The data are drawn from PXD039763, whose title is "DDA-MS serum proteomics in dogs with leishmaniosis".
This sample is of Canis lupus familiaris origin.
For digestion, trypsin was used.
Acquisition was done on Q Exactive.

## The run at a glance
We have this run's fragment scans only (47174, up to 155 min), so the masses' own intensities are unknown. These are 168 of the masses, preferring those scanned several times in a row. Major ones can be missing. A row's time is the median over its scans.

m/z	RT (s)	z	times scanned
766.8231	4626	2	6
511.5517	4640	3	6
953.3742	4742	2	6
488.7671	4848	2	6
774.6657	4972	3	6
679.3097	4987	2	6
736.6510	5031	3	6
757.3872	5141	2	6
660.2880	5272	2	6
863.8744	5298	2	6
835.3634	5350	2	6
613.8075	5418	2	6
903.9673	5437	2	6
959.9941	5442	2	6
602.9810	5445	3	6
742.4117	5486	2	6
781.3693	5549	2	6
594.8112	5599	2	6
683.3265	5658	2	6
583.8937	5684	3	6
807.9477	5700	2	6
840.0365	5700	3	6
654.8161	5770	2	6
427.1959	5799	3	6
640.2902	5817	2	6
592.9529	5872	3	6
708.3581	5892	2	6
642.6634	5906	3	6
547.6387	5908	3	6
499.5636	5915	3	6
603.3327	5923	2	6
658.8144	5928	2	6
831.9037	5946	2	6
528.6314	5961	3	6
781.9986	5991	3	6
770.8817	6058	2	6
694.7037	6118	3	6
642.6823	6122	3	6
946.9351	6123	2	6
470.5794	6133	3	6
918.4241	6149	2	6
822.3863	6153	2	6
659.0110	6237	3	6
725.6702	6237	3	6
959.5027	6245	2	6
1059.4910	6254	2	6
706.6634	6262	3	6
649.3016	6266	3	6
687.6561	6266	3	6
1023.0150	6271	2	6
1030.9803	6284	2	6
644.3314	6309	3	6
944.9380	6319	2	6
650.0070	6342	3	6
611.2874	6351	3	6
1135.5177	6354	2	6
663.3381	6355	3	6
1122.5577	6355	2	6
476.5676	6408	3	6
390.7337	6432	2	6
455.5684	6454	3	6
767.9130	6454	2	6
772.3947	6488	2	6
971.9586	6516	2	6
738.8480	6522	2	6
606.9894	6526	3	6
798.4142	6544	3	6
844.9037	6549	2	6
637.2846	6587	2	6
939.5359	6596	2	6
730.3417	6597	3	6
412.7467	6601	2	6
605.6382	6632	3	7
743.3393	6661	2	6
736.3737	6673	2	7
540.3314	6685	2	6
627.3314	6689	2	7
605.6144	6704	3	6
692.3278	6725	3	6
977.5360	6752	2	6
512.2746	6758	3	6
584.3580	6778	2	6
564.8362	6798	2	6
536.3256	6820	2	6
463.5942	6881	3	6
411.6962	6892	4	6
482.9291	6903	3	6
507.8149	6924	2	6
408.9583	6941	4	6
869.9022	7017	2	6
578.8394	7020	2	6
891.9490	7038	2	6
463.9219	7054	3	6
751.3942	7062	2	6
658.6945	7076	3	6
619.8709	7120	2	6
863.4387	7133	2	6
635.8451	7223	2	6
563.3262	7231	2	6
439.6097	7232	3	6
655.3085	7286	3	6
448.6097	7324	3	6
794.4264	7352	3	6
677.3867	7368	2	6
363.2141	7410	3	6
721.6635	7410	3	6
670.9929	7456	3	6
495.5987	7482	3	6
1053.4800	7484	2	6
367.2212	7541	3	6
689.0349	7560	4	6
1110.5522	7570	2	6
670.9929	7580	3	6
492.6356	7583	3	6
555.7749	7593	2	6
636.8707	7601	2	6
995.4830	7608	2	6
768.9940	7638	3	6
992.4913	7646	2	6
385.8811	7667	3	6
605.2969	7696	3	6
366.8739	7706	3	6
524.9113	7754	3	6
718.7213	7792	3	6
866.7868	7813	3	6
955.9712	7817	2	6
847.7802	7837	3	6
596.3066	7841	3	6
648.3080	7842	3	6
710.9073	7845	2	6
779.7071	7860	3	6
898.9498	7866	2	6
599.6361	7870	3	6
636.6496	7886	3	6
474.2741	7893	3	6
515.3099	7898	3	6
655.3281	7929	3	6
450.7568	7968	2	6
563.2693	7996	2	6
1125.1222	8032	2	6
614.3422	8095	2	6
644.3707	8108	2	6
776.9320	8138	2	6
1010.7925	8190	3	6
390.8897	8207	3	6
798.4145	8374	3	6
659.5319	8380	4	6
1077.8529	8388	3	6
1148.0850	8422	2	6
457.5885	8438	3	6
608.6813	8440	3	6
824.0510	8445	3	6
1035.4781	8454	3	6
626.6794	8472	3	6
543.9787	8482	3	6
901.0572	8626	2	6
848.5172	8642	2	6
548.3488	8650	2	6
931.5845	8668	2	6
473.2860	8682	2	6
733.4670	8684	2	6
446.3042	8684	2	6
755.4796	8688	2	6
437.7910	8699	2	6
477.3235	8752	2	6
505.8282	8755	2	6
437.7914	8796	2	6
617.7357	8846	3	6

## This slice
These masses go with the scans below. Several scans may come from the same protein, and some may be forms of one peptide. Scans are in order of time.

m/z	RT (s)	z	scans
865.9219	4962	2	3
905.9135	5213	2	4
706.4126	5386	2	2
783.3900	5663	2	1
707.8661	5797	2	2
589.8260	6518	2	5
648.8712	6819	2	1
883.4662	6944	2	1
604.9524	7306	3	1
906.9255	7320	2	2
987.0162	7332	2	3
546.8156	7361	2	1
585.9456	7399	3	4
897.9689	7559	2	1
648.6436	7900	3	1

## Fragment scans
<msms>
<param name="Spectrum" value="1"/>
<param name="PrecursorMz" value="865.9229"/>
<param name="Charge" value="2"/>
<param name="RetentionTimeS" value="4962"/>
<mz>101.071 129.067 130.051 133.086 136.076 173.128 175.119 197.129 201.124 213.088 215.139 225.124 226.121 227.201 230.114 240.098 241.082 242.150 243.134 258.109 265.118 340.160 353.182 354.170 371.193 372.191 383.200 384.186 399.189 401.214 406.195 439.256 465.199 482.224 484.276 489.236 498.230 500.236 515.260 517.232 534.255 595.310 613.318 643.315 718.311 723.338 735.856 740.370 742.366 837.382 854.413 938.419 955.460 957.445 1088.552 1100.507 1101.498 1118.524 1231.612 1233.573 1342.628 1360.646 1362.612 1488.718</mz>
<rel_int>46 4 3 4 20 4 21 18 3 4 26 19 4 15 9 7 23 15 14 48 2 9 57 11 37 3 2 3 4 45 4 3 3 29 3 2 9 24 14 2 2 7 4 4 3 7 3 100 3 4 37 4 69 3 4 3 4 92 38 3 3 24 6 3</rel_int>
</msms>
Interpreted peaks:
101.071	immonium Q
136.076	immonium Y
175.119	y1
215.139	a2
225.124	b2-H2O
226.121	int(PQ)
230.114	int(QE-CO)
240.098	int(QE-H2O)
242.150	int(LQ)
243.134	b2
258.109	int(QE)
265.118	int(YT)
340.160	int(NPQ)
353.182	b3-H2O
354.170	b3-NH3
371.193	b3
383.200	y3-H2O
384.186	y3-NH3
401.214	y3
406.195	int(ELY)
482.224	b4-H2O
484.276	int(LQEL)
498.230	y4-NH3
500.236	b4
515.260	y4
534.255	int(QELY)
595.310	b5-H2O
613.318	b5
643.315	y5
723.338	y6-NH3
735.856	y12-H2O++
740.370	y6
837.382	y7-NH3
854.413	y7
938.419	y8-NH3
955.460	y8
1100.507	y9-H2O
1101.498	y9-NH3
1118.524	y9
1231.612	y10
1342.628	y11-H2O
1360.646	y11
1488.718	y12
Rank 1: ELQELYTNPQNPER
Confidence: 99%
Lower-ranked matches: none
Source protein: P-type domain-containing protein (A0A8C0QKH2)

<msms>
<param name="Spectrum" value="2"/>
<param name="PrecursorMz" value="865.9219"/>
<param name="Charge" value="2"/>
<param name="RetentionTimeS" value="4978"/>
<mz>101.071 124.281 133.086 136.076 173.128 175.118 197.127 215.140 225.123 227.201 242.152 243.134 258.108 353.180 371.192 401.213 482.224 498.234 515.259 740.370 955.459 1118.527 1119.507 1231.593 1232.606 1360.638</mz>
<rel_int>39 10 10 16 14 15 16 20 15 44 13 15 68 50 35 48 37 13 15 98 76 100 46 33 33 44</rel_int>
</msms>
Same precursor as scan 1 and at about the same time. The peaks in common include that scan's y1, y3, y4, y6, y8, y9, y10 and y11.
Interpreted peaks:
101.071	immonium Q
136.076	immonium Y
175.118	y1
215.140	a2
225.123	b2-H2O
242.152	int(LQ)
243.134	b2
258.108	int(QE)
353.180	b3-H2O
371.192	b3
401.213	y3
482.224	b4-H2O
498.234	y4-NH3
515.259	y4
740.370	y6
955.459	y8
1118.527	y9
1231.593	y10
1232.606	y10 iso1
1360.638	y11
Rank 1: ELQELYTNPQNPER
Confidence: 99%
Lower-ranked matches: none
Source protein: P-type domain-containing protein (A0A8C0QKH2)

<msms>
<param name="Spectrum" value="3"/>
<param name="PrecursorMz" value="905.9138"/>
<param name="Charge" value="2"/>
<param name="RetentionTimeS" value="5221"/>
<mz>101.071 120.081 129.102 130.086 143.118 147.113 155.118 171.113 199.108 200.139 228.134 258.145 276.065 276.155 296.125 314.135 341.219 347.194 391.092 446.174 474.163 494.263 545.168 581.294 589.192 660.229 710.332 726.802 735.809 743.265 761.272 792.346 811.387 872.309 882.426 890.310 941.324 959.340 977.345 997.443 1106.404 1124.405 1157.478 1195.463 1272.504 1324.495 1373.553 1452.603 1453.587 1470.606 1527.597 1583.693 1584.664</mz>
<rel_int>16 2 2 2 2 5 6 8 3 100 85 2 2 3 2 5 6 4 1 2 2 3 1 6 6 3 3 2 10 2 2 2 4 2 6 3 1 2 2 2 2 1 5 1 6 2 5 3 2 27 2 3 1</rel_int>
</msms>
Interpreted peaks: -
Rank 1: no peptide assigned

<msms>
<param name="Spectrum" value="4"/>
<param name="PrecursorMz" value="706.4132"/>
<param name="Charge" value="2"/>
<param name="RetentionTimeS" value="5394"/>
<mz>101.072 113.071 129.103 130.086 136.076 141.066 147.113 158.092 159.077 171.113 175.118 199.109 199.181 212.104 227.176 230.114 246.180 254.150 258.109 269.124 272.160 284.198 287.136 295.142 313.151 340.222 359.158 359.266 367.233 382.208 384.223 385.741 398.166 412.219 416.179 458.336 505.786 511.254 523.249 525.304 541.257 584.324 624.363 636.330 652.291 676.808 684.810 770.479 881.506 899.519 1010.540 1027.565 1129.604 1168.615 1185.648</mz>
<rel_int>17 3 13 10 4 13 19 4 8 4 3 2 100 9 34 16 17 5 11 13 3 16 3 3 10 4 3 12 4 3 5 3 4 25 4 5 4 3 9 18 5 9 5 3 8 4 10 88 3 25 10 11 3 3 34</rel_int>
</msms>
Interpreted peaks:
101.072	immonium Q
129.103	y1-H2O
130.086	y1-NH3
141.066	int(GT-H2O)
147.113	y1
159.077	int(GT)
171.113	int(LG)
199.109	int(PT)
199.181	a2
212.104	int(TQ-H2O)
227.176	b2
230.114	int(TQ)
246.180	y2
254.150	int(LGT-H2O)
258.109	int(QE)
269.124	int(GTQ-H2O)
272.160	int(LGT)
284.198	b3
287.136	int(GTQ)
295.142	int(PTN-H2O)
313.151	int(PTN)
359.158	int(TQE)
359.266	y3
367.233	b4-H2O
385.741	y7++
412.219	int(PTNV)
416.179	int(GTQE)
458.336	y4
505.786	y9-NH3++
525.304	int(PTNVI)
584.324	y11-H2O++
770.479	y7
881.506	y8-H2O
899.519	y8
1010.540	y9-NH3
1027.565	y9
1168.615	y11-NH3
1185.648	y11
Rank 1: ILGTQEPTNVIVK
Confidence: 99%
Lower-ranked matches: none
Source protein: P-type domain-containing protein (A0A8C0QKH2)

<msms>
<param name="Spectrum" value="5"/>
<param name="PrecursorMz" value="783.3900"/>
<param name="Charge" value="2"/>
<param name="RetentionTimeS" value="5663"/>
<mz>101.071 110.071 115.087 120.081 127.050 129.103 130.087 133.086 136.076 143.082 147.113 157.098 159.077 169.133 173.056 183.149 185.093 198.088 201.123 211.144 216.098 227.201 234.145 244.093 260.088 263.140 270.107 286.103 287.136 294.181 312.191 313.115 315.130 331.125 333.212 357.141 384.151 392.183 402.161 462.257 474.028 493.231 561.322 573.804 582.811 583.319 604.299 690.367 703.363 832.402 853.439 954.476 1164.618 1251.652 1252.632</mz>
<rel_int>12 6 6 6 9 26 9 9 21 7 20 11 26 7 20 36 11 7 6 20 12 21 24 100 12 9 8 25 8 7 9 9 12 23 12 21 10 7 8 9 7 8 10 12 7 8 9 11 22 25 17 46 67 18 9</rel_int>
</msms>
Interpreted peaks:
115.087	int(AA-CO)
129.103	y1-H2O
130.087	y1-NH3
136.076	immonium Y
143.082	int(AA)
147.113	y1
157.098	int(SP-CO)
159.077	int(AS)
173.056	b2
183.149	int(PL-CO)
185.093	int(SP)
211.144	int(PL)
216.098	a3
234.145	y2
244.093	b3
287.136	a4
294.181	int(PLT-H2O)
312.191	int(PLT)
315.130	b4
333.212	y3
384.151	b5-H2O
392.183	int(YEV)
402.161	b5
462.257	y4
493.231	int(TYEV)
561.322	y5
573.804	y10-H2O++
582.811	y10++
604.299	int(PLTYE)
690.367	y6
703.363	int(PLTYEV)
853.439	y7
954.476	y8
1164.618	y10
1251.652	y11
Rank 1: GDAASPLTYEVEVSK
Confidence: 99%
Lower-ranked matches: none
Source protein: P-type domain-containing protein (A0A8C0QKH2)

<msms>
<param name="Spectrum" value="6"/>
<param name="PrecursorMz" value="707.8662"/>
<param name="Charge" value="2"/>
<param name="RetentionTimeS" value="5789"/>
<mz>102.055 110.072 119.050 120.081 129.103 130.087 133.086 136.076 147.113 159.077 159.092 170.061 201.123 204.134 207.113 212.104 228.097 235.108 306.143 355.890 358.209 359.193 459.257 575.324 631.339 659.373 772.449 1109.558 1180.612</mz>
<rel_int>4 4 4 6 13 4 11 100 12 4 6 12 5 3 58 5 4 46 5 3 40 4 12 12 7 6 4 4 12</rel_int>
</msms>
Interpreted peaks:
129.103	y1-H2O
130.087	y1-NH3
136.076	immonium Y
147.113	y1
159.077	int(AS)
201.123	int(LS)
207.113	a2
212.104	int(PN)
235.108	b2
306.143	b3
358.209	y3
459.257	y4
659.373	y6
772.449	y7
1180.612	y11
Rank 1: YAASSYLSLTPNK
Confidence: 99%
Lower-ranked matches: none
Source protein: Ig-like domain-containing protein (A0A8C0RQD0)

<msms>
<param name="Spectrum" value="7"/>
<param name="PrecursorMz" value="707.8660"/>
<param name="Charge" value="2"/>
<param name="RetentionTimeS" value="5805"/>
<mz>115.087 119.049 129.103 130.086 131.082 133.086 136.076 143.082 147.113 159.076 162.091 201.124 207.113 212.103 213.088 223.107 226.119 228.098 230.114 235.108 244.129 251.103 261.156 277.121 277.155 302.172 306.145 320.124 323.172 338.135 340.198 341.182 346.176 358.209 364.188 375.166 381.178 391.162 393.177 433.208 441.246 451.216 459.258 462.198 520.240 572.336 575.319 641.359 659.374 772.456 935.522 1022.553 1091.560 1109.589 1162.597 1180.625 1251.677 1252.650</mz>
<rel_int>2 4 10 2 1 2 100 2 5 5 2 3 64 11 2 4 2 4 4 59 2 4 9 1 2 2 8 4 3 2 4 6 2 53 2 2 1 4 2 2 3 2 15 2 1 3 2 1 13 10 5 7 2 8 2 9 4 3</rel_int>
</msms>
The same precursor as scan 6 and at about the same time. The peaks in common include that scan's b2, b3, y1, y3, y4, y6, y7 and y11.
Interpreted peaks:
115.087	int(AA-CO)
129.103	y1-H2O
130.086	y1-NH3
131.082	int(AS-CO)
136.076	immonium Y
143.082	int(AA)
147.113	y1
159.076	int(AS)
201.124	int(LS)
207.113	a2
212.103	int(PN)
223.107	int(SY-CO)
230.114	int(AAS)
235.108	b2
244.129	y2-NH3
251.103	int(SY)
261.156	y2
277.155	int(YL)
302.172	int(SLT)
306.145	b3
320.124	int(SSY-H2O)
338.135	int(SSY)
340.198	y3-H2O
341.182	y3-NH3
346.176	int(SYL-H2O)
358.209	y3
364.188	int(SYL)
375.166	b4-H2O
393.177	b4
441.246	y4-H2O
451.216	int(SSYL)
459.258	y4
462.198	b5-H2O
572.336	y5
641.359	y6-H2O
659.374	y6
772.456	y7
935.522	y8
1022.553	y9
1109.589	y10
1180.625	y11
Rank 1: YAASSYLSLTPNK
Confidence: 99%
Lower-ranked matches: none
Source protein: Ig-like domain-containing protein (A0A8C0RQD0)

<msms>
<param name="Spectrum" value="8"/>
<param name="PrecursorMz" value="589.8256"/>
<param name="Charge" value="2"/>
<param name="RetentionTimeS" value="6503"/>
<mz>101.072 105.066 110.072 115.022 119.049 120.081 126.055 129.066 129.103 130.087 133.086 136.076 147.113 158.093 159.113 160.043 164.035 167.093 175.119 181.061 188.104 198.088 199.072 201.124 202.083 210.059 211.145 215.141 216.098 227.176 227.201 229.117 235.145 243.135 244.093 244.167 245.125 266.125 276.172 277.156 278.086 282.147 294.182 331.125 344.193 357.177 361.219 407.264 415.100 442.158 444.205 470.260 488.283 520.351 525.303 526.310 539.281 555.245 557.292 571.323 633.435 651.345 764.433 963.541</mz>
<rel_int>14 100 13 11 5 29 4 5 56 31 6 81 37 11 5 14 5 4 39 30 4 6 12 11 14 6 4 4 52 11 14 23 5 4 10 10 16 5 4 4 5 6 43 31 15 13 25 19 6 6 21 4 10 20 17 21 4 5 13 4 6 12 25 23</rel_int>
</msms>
Interpreted peaks:
101.072	immonium Q
120.081	immonium F
129.103	y1-H2O
130.087	y1-NH3
147.113	y1
188.104	a2
198.088	b2-H2O
199.072	b2-NH3
216.098	b2
276.172	y2-H2O
277.156	y2-NH3
294.182	y2
331.125	int(SNE)
357.177	int(NEI)
407.264	y3
470.260	int(NEIL)
520.351	y4
633.435	y5
Rank 1: SQSNEILLFK
Confidence: 99%
Lower-ranked matches: none
Source protein: Pentraxin family member (CRP, A0A8C0T016)

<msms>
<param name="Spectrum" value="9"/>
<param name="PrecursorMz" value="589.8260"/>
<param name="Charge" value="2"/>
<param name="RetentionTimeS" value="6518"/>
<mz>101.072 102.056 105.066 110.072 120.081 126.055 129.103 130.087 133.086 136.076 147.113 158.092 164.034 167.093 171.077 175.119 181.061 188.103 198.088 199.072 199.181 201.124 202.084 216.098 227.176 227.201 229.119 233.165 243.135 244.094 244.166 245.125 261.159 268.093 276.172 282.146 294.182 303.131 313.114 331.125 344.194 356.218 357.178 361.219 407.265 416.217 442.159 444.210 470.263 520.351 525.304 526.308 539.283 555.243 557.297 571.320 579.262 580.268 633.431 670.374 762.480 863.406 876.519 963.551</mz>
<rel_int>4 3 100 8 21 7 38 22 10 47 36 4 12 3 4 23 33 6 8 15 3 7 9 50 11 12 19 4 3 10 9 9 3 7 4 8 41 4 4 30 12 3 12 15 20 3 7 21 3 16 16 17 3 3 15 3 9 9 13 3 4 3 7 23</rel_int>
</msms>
The same precursor as scan 8 and at about the same time. The peaks in common include scan 8's b2, y1, y2, y3, y4 and y5.
Interpreted peaks:
101.072	immonium Q
102.056	immonium E
120.081	immonium F
129.103	y1-H2O
130.087	y1-NH3
147.113	y1
188.103	a2
198.088	b2-H2O
199.072	b2-NH3
216.098	b2
276.172	y2-H2O
294.182	y2
303.131	b3
313.114	int(SNE-H2O)
331.125	int(SNE)
356.218	int(EIL)
357.178	int(NEI)
407.265	y3
444.210	int(SNEI)
470.263	int(NEIL)
520.351	y4
633.431	y5
762.480	y6
876.519	y7
963.551	y8
Rank 1: SQSNEILLFK
Confidence: 99%
Lower-ranked matches: none
Source protein: Pentraxin family member (CRP, A0A8C0T016)

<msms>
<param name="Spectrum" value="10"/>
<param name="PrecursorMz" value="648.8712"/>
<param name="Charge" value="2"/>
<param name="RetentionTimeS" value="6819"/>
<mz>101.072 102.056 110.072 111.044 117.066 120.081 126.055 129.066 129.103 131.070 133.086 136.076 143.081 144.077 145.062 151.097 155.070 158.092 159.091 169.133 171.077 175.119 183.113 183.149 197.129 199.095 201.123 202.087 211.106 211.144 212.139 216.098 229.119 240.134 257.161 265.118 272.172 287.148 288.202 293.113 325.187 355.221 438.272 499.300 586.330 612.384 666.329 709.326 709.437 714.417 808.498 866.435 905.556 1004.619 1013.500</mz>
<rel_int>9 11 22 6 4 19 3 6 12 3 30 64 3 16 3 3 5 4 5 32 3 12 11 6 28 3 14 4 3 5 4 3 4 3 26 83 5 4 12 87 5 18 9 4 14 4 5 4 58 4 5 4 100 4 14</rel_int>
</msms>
Interpreted peaks:
102.056	immonium E
136.076	immonium Y
158.092	y1-NH3
169.133	int(VP-CO)
175.119	y1
183.149	int(PL-CO)
197.129	int(VP)
201.123	int(EV-CO)
211.106	int(EV-H2O)
211.144	int(PL)
229.119	int(EV)
265.118	a2
272.172	y2
293.113	b2
325.187	int(PLN)
355.221	y6++
438.272	int(PLNI)
499.300	y4
612.384	y5
709.437	y6
808.498	y7
905.556	y8
1004.619	y9
Rank 1: YEVPVPLNIPR
Confidence: 99%
Lower-ranked matches: none
Source protein: P-type domain-containing protein (A0A8C0QKH2)

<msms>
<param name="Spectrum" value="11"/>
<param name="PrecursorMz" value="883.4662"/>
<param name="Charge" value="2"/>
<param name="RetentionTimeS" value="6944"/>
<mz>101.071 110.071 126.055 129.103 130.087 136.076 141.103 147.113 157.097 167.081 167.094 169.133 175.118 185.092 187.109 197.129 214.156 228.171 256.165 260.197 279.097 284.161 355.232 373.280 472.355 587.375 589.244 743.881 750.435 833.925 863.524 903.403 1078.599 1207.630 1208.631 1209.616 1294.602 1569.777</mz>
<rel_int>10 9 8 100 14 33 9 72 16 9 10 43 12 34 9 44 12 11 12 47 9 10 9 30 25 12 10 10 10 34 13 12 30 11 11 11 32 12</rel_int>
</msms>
Interpreted peaks:
101.071	immonium Q
129.103	y1-H2O
130.087	y1-NH3
136.076	immonium Y
147.113	y1
157.097	int(PS-CO)
167.081	int(PS-H2O)
169.133	a2
185.092	int(PS)
197.129	b2
256.165	a3
260.197	y2
279.097	int(YD)
284.161	b3
373.280	y3
472.355	y4
587.375	y5
589.244	int(PSSTSE)
750.435	y6
833.925	y15++
863.524	y7
903.403	b9
1078.599	y9
1294.602	b12
1569.777	y14
Rank 1: VPSSTSESQLYDVLIK
Confidence: 99%
Lower-ranked matches: none
Source protein: P-type domain-containing protein (A0A8C0QKH2)

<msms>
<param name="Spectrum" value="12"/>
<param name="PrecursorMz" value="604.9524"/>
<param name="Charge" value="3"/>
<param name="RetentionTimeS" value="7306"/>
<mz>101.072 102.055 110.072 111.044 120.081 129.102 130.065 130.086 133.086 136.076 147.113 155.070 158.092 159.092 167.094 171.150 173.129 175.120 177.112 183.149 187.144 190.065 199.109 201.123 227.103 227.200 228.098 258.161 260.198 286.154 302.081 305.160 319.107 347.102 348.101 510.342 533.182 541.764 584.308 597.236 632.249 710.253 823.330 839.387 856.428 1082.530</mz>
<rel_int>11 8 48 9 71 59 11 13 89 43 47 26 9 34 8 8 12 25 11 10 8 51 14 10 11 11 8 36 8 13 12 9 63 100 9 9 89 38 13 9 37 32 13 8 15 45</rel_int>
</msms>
Interpreted peaks:
102.055	immonium E
110.072	immonium H
129.102	y1-H2O
130.086	y1-NH3
147.113	y1
159.092	immonium W
187.144	y3++
190.065	a1
199.109	int(PE-CO)
227.103	int(PE)
258.161	int(WV-CO)
260.198	y2
286.154	int(WV)
319.107	a2
347.102	b2
510.342	y4
533.182	b3
541.764	y9++
632.249	b4
710.253	int(PEGC(cam)EH)
856.428	y7
1082.530	y9
Rank 1: (cam)-C(cam)EWVVPEGC(cam)EHILK
Confidence: 65%
Lower-ranked matches: C(cam)E(cam)WVVPEGC(cam)EHILK 10%
The peaks do not settle the modification site.
Source protein: Complement component 4 binding protein alpha (LOC100855476, A0A8C0YYV5), if the peptide is right

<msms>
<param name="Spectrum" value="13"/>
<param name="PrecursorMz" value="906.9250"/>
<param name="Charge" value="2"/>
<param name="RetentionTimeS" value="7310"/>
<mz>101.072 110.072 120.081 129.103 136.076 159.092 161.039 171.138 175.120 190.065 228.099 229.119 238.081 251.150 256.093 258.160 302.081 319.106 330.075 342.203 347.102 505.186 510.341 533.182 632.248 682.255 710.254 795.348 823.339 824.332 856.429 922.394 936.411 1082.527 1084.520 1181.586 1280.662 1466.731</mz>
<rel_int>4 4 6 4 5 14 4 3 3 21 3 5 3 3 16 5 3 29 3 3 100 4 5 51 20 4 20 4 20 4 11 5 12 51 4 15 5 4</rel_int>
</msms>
Interpreted peaks:
110.072	immonium H
129.103	y1-H2O
159.092	immonium W
190.065	a1
251.150	int(HI)
319.106	a2
347.102	b2
505.186	a3
510.341	y4
533.182	b3
632.248	b4
710.254	int(PEGC(cam)EH)
856.429	y7
1082.527	y9
1181.586	y10
1280.662	y11
1466.731	y12
Rank 1: (cam)-C(cam)EWVVPEGC(cam)EHILK
Confidence: 20%
Lower-ranked matches: C(cam)E(cam)WVVPEGC(cam)EHILK 20%
The peaks do not settle the modification site.
Source protein: Complement component 4 binding protein alpha (LOC100855476, A0A8C0YYV5), if the peptide is right

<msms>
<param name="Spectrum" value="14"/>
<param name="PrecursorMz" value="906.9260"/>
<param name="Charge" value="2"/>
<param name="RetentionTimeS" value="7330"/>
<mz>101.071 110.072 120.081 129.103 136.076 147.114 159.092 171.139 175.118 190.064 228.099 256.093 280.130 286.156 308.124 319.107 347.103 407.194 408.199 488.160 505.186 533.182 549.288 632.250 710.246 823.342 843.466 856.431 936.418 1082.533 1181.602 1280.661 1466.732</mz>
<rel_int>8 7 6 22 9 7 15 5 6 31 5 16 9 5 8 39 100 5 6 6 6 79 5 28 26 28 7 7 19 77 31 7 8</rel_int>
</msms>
Interpreted peaks:
110.072	immonium H
129.103	y1-H2O
147.114	y1
159.092	immonium W
190.064	a1
286.156	int(WV)
319.107	a2
347.103	b2
505.186	a3
533.182	b3
632.250	b4
856.431	y7
1082.533	y9
1181.602	y10
1280.661	y11
1466.732	y12
Rank 1: (cam)-C(cam)EWVVPEGC(cam)EHILK
Confidence: 25%
Lower-ranked matches: C(cam)E(cam)WVVPEGC(cam)EHILK 15%
The peaks do not settle the modification site.
Source protein: Complement component 4 binding protein alpha (LOC100855476, A0A8C0YYV5), if the peptide is right

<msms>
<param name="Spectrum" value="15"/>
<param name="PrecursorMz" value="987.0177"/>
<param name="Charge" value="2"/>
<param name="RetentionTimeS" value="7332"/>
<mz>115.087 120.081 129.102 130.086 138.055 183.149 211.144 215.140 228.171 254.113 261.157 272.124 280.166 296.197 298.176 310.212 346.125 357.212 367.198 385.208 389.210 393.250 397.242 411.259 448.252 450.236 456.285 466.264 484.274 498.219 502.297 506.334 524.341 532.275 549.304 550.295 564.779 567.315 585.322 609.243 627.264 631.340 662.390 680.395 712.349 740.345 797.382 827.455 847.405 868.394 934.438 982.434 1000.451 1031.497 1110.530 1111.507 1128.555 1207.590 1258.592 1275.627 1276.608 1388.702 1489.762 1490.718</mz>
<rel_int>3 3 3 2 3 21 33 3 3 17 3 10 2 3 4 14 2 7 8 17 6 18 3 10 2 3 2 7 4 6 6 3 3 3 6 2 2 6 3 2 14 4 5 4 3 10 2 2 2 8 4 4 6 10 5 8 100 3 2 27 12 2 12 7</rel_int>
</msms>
Interpreted peaks:
120.081	immonium F
129.102	y1-H2O
130.086	y1-NH3
183.149	int(PL-CO)
211.144	int(PL)
215.140	int(TL)
254.113	b3-H2O
261.157	y2
272.124	b3
280.166	int(SPL-H2O)
298.176	int(SPL)
310.212	int(PLV)
346.125	int(SEE)
357.212	a4
367.198	b4-H2O
385.208	b4
389.210	y4
397.242	int(SPLV)
411.259	int(PLVT)
466.264	b5-H2O
484.274	b5
498.219	int(PPSSE)
502.297	y5
524.341	int(PLVTL)
564.779	y11++
567.315	b6-H2O
585.322	b6
627.264	int(PPSSEE)
631.340	y6
680.395	b7-H2O
827.455	b8-H2O
847.405	y8
934.438	y9
1031.497	y10
1110.530	y11-H2O
1111.507	y11-NH3
1128.555	y11
1258.592	y12-NH3
1275.627	y12
1388.702	y13
1489.762	y14
Rank 1: SSPLVTLFPPSSEELGANK
Confidence: 99%
Lower-ranked matches: none
Source protein: Ig-like domain-containing protein (A0A8C0RQD0)

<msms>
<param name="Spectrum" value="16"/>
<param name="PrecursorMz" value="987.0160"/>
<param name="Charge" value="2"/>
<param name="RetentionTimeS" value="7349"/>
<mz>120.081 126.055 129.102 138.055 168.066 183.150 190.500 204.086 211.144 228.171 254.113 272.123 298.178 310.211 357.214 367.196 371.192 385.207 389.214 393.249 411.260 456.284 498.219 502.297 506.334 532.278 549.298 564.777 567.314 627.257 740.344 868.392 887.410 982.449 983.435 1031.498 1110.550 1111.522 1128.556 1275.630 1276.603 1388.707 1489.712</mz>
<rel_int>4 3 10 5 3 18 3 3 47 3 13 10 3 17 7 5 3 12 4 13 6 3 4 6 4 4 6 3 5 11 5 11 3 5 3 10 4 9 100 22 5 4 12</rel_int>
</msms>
Same precursor as scan 15 and at about the same time. Recurring here: that scan's b4, y4, y5, y10, y11, y11++, y12 and y13.
Interpreted peaks:
120.081	immonium F
129.102	y1-H2O
183.150	int(PL-CO)
211.144	int(PL)
254.113	b3-H2O
272.123	b3
298.178	int(SPL)
310.211	int(PLV)
357.214	a4
367.196	b4-H2O
371.192	int(ELGA)
385.207	b4
389.214	y4
411.260	int(PLVT)
498.219	int(PPSSE)
502.297	y5
564.777	y11++
567.314	b6-H2O
627.257	int(PPSSEE)
1031.498	y10
1110.550	y11-H2O
1111.522	y11-NH3
1128.556	y11
1275.630	y12
1388.707	y13
Rank 1: SSPLVTLFPPSSEELGANK
Confidence: 90%
Lower-ranked matches: none
Source protein: Ig-like domain-containing protein (A0A8C0RQD0)

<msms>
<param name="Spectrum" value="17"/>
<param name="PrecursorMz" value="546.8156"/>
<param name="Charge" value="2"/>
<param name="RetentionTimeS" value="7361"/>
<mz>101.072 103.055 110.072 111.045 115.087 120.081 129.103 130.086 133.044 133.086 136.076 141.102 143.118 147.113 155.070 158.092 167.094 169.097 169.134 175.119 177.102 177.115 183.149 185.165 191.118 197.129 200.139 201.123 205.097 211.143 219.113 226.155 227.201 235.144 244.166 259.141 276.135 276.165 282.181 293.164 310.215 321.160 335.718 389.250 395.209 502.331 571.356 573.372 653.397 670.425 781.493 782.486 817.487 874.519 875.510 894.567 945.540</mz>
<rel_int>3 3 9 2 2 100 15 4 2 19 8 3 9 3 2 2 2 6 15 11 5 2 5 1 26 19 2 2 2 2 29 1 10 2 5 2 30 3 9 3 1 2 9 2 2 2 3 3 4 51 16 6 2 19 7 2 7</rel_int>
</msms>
Interpreted peaks:
120.081	immonium F
141.102	int(PA-CO)
158.092	y1-NH3
169.097	int(PA)
175.119	y1
177.102	int(GF-CO)
191.118	a2
205.097	int(GF)
219.113	b2
259.141	y2-NH3
276.135	b3
276.165	y2
282.181	int(PAL)
335.718	y6++
389.250	y3
502.331	y4
573.372	y5
653.397	y6-NH3
670.425	y6
817.487	y7
874.519	y8
945.540	y9
Rank 1: FAGFPALITR
Confidence: 99%
Lower-ranked matches: none
Source protein: P-type domain-containing protein (A0A8C0QKH2)

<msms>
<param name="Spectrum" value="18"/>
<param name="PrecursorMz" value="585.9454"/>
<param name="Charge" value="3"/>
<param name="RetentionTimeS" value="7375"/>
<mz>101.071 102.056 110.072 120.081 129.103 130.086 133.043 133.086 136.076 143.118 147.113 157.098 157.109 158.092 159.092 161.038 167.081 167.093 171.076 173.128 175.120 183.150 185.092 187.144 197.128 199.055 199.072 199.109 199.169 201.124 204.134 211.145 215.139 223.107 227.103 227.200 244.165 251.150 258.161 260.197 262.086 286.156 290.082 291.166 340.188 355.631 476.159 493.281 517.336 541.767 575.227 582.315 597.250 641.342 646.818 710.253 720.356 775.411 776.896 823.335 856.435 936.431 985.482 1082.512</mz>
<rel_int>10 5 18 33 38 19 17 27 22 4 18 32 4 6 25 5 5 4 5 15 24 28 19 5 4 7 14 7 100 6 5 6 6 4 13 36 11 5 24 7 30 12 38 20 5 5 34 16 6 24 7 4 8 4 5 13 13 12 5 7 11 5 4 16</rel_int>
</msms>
Interpreted peaks:
102.056	immonium E
110.072	immonium H
129.103	y1-H2O
130.086	y1-NH3
133.043	a1
147.113	y1
159.092	immonium W
187.144	y3++
260.197	y2
262.086	a2
290.082	b2
476.159	b3
541.767	y9++
575.227	b4
710.253	int(PEGC(cam)EH)
856.435	y7
985.482	y8
Rank 1: C(cam)EWVVPEGC(cam)EHILK
Confidence: 99%
Lower-ranked matches: none
Source protein: Complement component 4 binding protein alpha (LOC100855476, A0A8C0YYV5)

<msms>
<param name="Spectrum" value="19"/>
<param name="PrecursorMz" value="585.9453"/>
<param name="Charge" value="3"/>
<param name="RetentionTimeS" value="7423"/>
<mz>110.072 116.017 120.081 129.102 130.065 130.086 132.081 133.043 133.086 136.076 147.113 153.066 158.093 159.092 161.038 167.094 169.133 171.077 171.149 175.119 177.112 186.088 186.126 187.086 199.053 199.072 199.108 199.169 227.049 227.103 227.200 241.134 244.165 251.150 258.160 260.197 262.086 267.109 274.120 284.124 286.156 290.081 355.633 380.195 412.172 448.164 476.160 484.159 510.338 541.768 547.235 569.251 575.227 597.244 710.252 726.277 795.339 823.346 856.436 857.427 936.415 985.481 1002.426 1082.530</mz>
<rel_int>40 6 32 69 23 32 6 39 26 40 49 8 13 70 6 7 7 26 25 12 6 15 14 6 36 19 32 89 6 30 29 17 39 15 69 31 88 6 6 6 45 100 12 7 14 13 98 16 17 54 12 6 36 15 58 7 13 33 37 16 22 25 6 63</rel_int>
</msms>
The same precursor as scan 18. Recurring here: that scan's b2, b3, b4, y1, y2, y7, y8 and y9++.
Interpreted peaks:
110.072	immonium H
129.102	y1-H2O
130.086	y1-NH3
133.043	a1
147.113	y1
159.092	immonium W
199.108	int(PE-CO)
227.103	int(PE)
251.150	int(HI)
258.160	int(WV-CO)
260.197	y2
262.086	a2
267.109	int(EH)
284.124	int(PEG)
286.156	int(WV)
290.081	b2
380.195	int(EHI)
448.164	a3
476.160	b3
484.159	int(GC(cam)EH)
510.338	y4
541.768	y9++
547.235	a4
575.227	b4
710.252	int(PEGC(cam)EH)
856.436	y7
985.481	y8
1082.530	y9
Rank 1: C(cam)EWVVPEGC(cam)EHILK
Confidence: 99%
Lower-ranked matches: none
Source protein: Complement component 4 binding protein alpha (LOC100855476, A0A8C0YYV5)

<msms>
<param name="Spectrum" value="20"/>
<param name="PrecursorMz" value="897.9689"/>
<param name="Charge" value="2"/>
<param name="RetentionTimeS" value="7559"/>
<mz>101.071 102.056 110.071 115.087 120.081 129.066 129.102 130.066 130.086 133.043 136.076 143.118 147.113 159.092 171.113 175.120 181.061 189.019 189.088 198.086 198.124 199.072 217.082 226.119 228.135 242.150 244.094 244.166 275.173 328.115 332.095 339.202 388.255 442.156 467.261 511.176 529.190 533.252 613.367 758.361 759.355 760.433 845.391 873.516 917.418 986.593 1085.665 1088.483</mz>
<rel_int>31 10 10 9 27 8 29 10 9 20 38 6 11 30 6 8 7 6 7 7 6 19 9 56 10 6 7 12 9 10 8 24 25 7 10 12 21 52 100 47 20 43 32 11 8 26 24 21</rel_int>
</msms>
Interpreted peaks:
101.071	immonium Q
102.056	a1
120.081	immonium F
129.102	y1-H2O
130.086	y1-NH3
136.076	immonium Y
147.113	y1
189.088	a2
198.124	int(PQ-CO)
199.072	b2-H2O
217.082	b2
226.119	int(PQ)
242.150	int(QL)
244.094	int(EN)
275.173	y2
328.115	b3-H2O
339.202	int(PQL)
388.255	y3
442.156	b4-H2O
467.261	int(PQLQ)
529.190	b5-H2O
613.367	y5
760.433	y6
873.516	y7
986.593	y8
1085.665	y9
Rank 1: ESENSYVILFPQLQK
Confidence: 99%
Lower-ranked matches: none
Source protein: Pentraxin family member (CRP, A0A8C0T016)

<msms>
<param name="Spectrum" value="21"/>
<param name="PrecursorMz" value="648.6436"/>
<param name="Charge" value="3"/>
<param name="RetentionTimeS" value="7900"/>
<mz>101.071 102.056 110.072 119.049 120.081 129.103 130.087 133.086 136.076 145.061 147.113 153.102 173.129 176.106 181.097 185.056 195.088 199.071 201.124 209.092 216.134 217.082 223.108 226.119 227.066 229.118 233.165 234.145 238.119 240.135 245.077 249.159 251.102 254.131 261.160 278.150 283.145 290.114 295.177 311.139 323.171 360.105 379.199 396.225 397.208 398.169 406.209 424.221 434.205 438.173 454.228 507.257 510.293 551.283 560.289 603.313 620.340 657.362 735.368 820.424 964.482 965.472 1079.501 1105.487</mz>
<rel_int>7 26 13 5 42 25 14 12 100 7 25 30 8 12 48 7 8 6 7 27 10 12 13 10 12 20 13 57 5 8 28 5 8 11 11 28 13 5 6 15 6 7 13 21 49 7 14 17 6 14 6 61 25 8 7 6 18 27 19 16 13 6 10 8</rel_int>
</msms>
Interpreted peaks: -
Rank 1: no confident match

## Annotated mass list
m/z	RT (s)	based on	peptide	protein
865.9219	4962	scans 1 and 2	ELQELYTNPQNPER	P-type domain-containing protein (A0A8C0QKH2)
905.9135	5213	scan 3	unknown	-
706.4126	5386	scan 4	ILGTQEPTNVIVK	P-type domain-containing protein (A0A8C0QKH2)
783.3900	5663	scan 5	GDAASPLTYEVEVSK	P-type domain-containing protein (A0A8C0QKH2)
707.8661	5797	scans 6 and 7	YAASSYLSLTPNK	Ig-like domain-containing protein (A0A8C0RQD0)
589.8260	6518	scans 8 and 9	SQSNEILLFK	CRP
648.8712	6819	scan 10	YEVPVPLNIPR	P-type domain-containing protein (A0A8C0QKH2)
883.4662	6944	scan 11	VPSSTSESQLYDVLIK	P-type domain-containing protein (A0A8C0QKH2)
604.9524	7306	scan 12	(cam)-C(cam)EWVVPEGC(cam)EHILK (uncertain)	Complement component 4 binding protein alpha (A0A8C0YYV5), if the peptide is right
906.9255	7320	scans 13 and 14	(cam)-C(cam)EWVVPEGC(cam)EHILK (only a guess)	Complement component 4 binding protein alpha (A0A8C0YYV5), if the peptide is right
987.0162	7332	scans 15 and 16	SSPLVTLFPPSSEELGANK	Ig-like domain-containing protein (A0A8C0RQD0)
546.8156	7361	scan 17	FAGFPALITR	P-type domain-containing protein (A0A8C0QKH2)
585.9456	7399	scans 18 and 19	C(cam)EWVVPEGC(cam)EHILK	Complement component 4 binding protein alpha (A0A8C0YYV5)
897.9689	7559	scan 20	ESENSYVILFPQLQK	CRP
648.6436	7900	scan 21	unknown	-

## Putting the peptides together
- Scans 1, 2, 4, 5, 10, 11 and 17: 6 peptides of P-type domain-containing protein (A0A8C0QKH2). These scans cover residues 181-195, 878-890, 1036-1062, 1269-1278 and 1371-1384 of its 2684 residues.
- Scans 6, 7, 15 and 16: 2 peptides of Ig-like domain-containing protein (A0A8C0RQD0). These scans cover residues 140-158 and 201-213 of its 241 residues.
- Scans 8, 9 and 20: 2 peptides of Pentraxin family member (CRP, A0A8C0T016). These scans cover residues 58-72 and 100-109 of its 248 residues.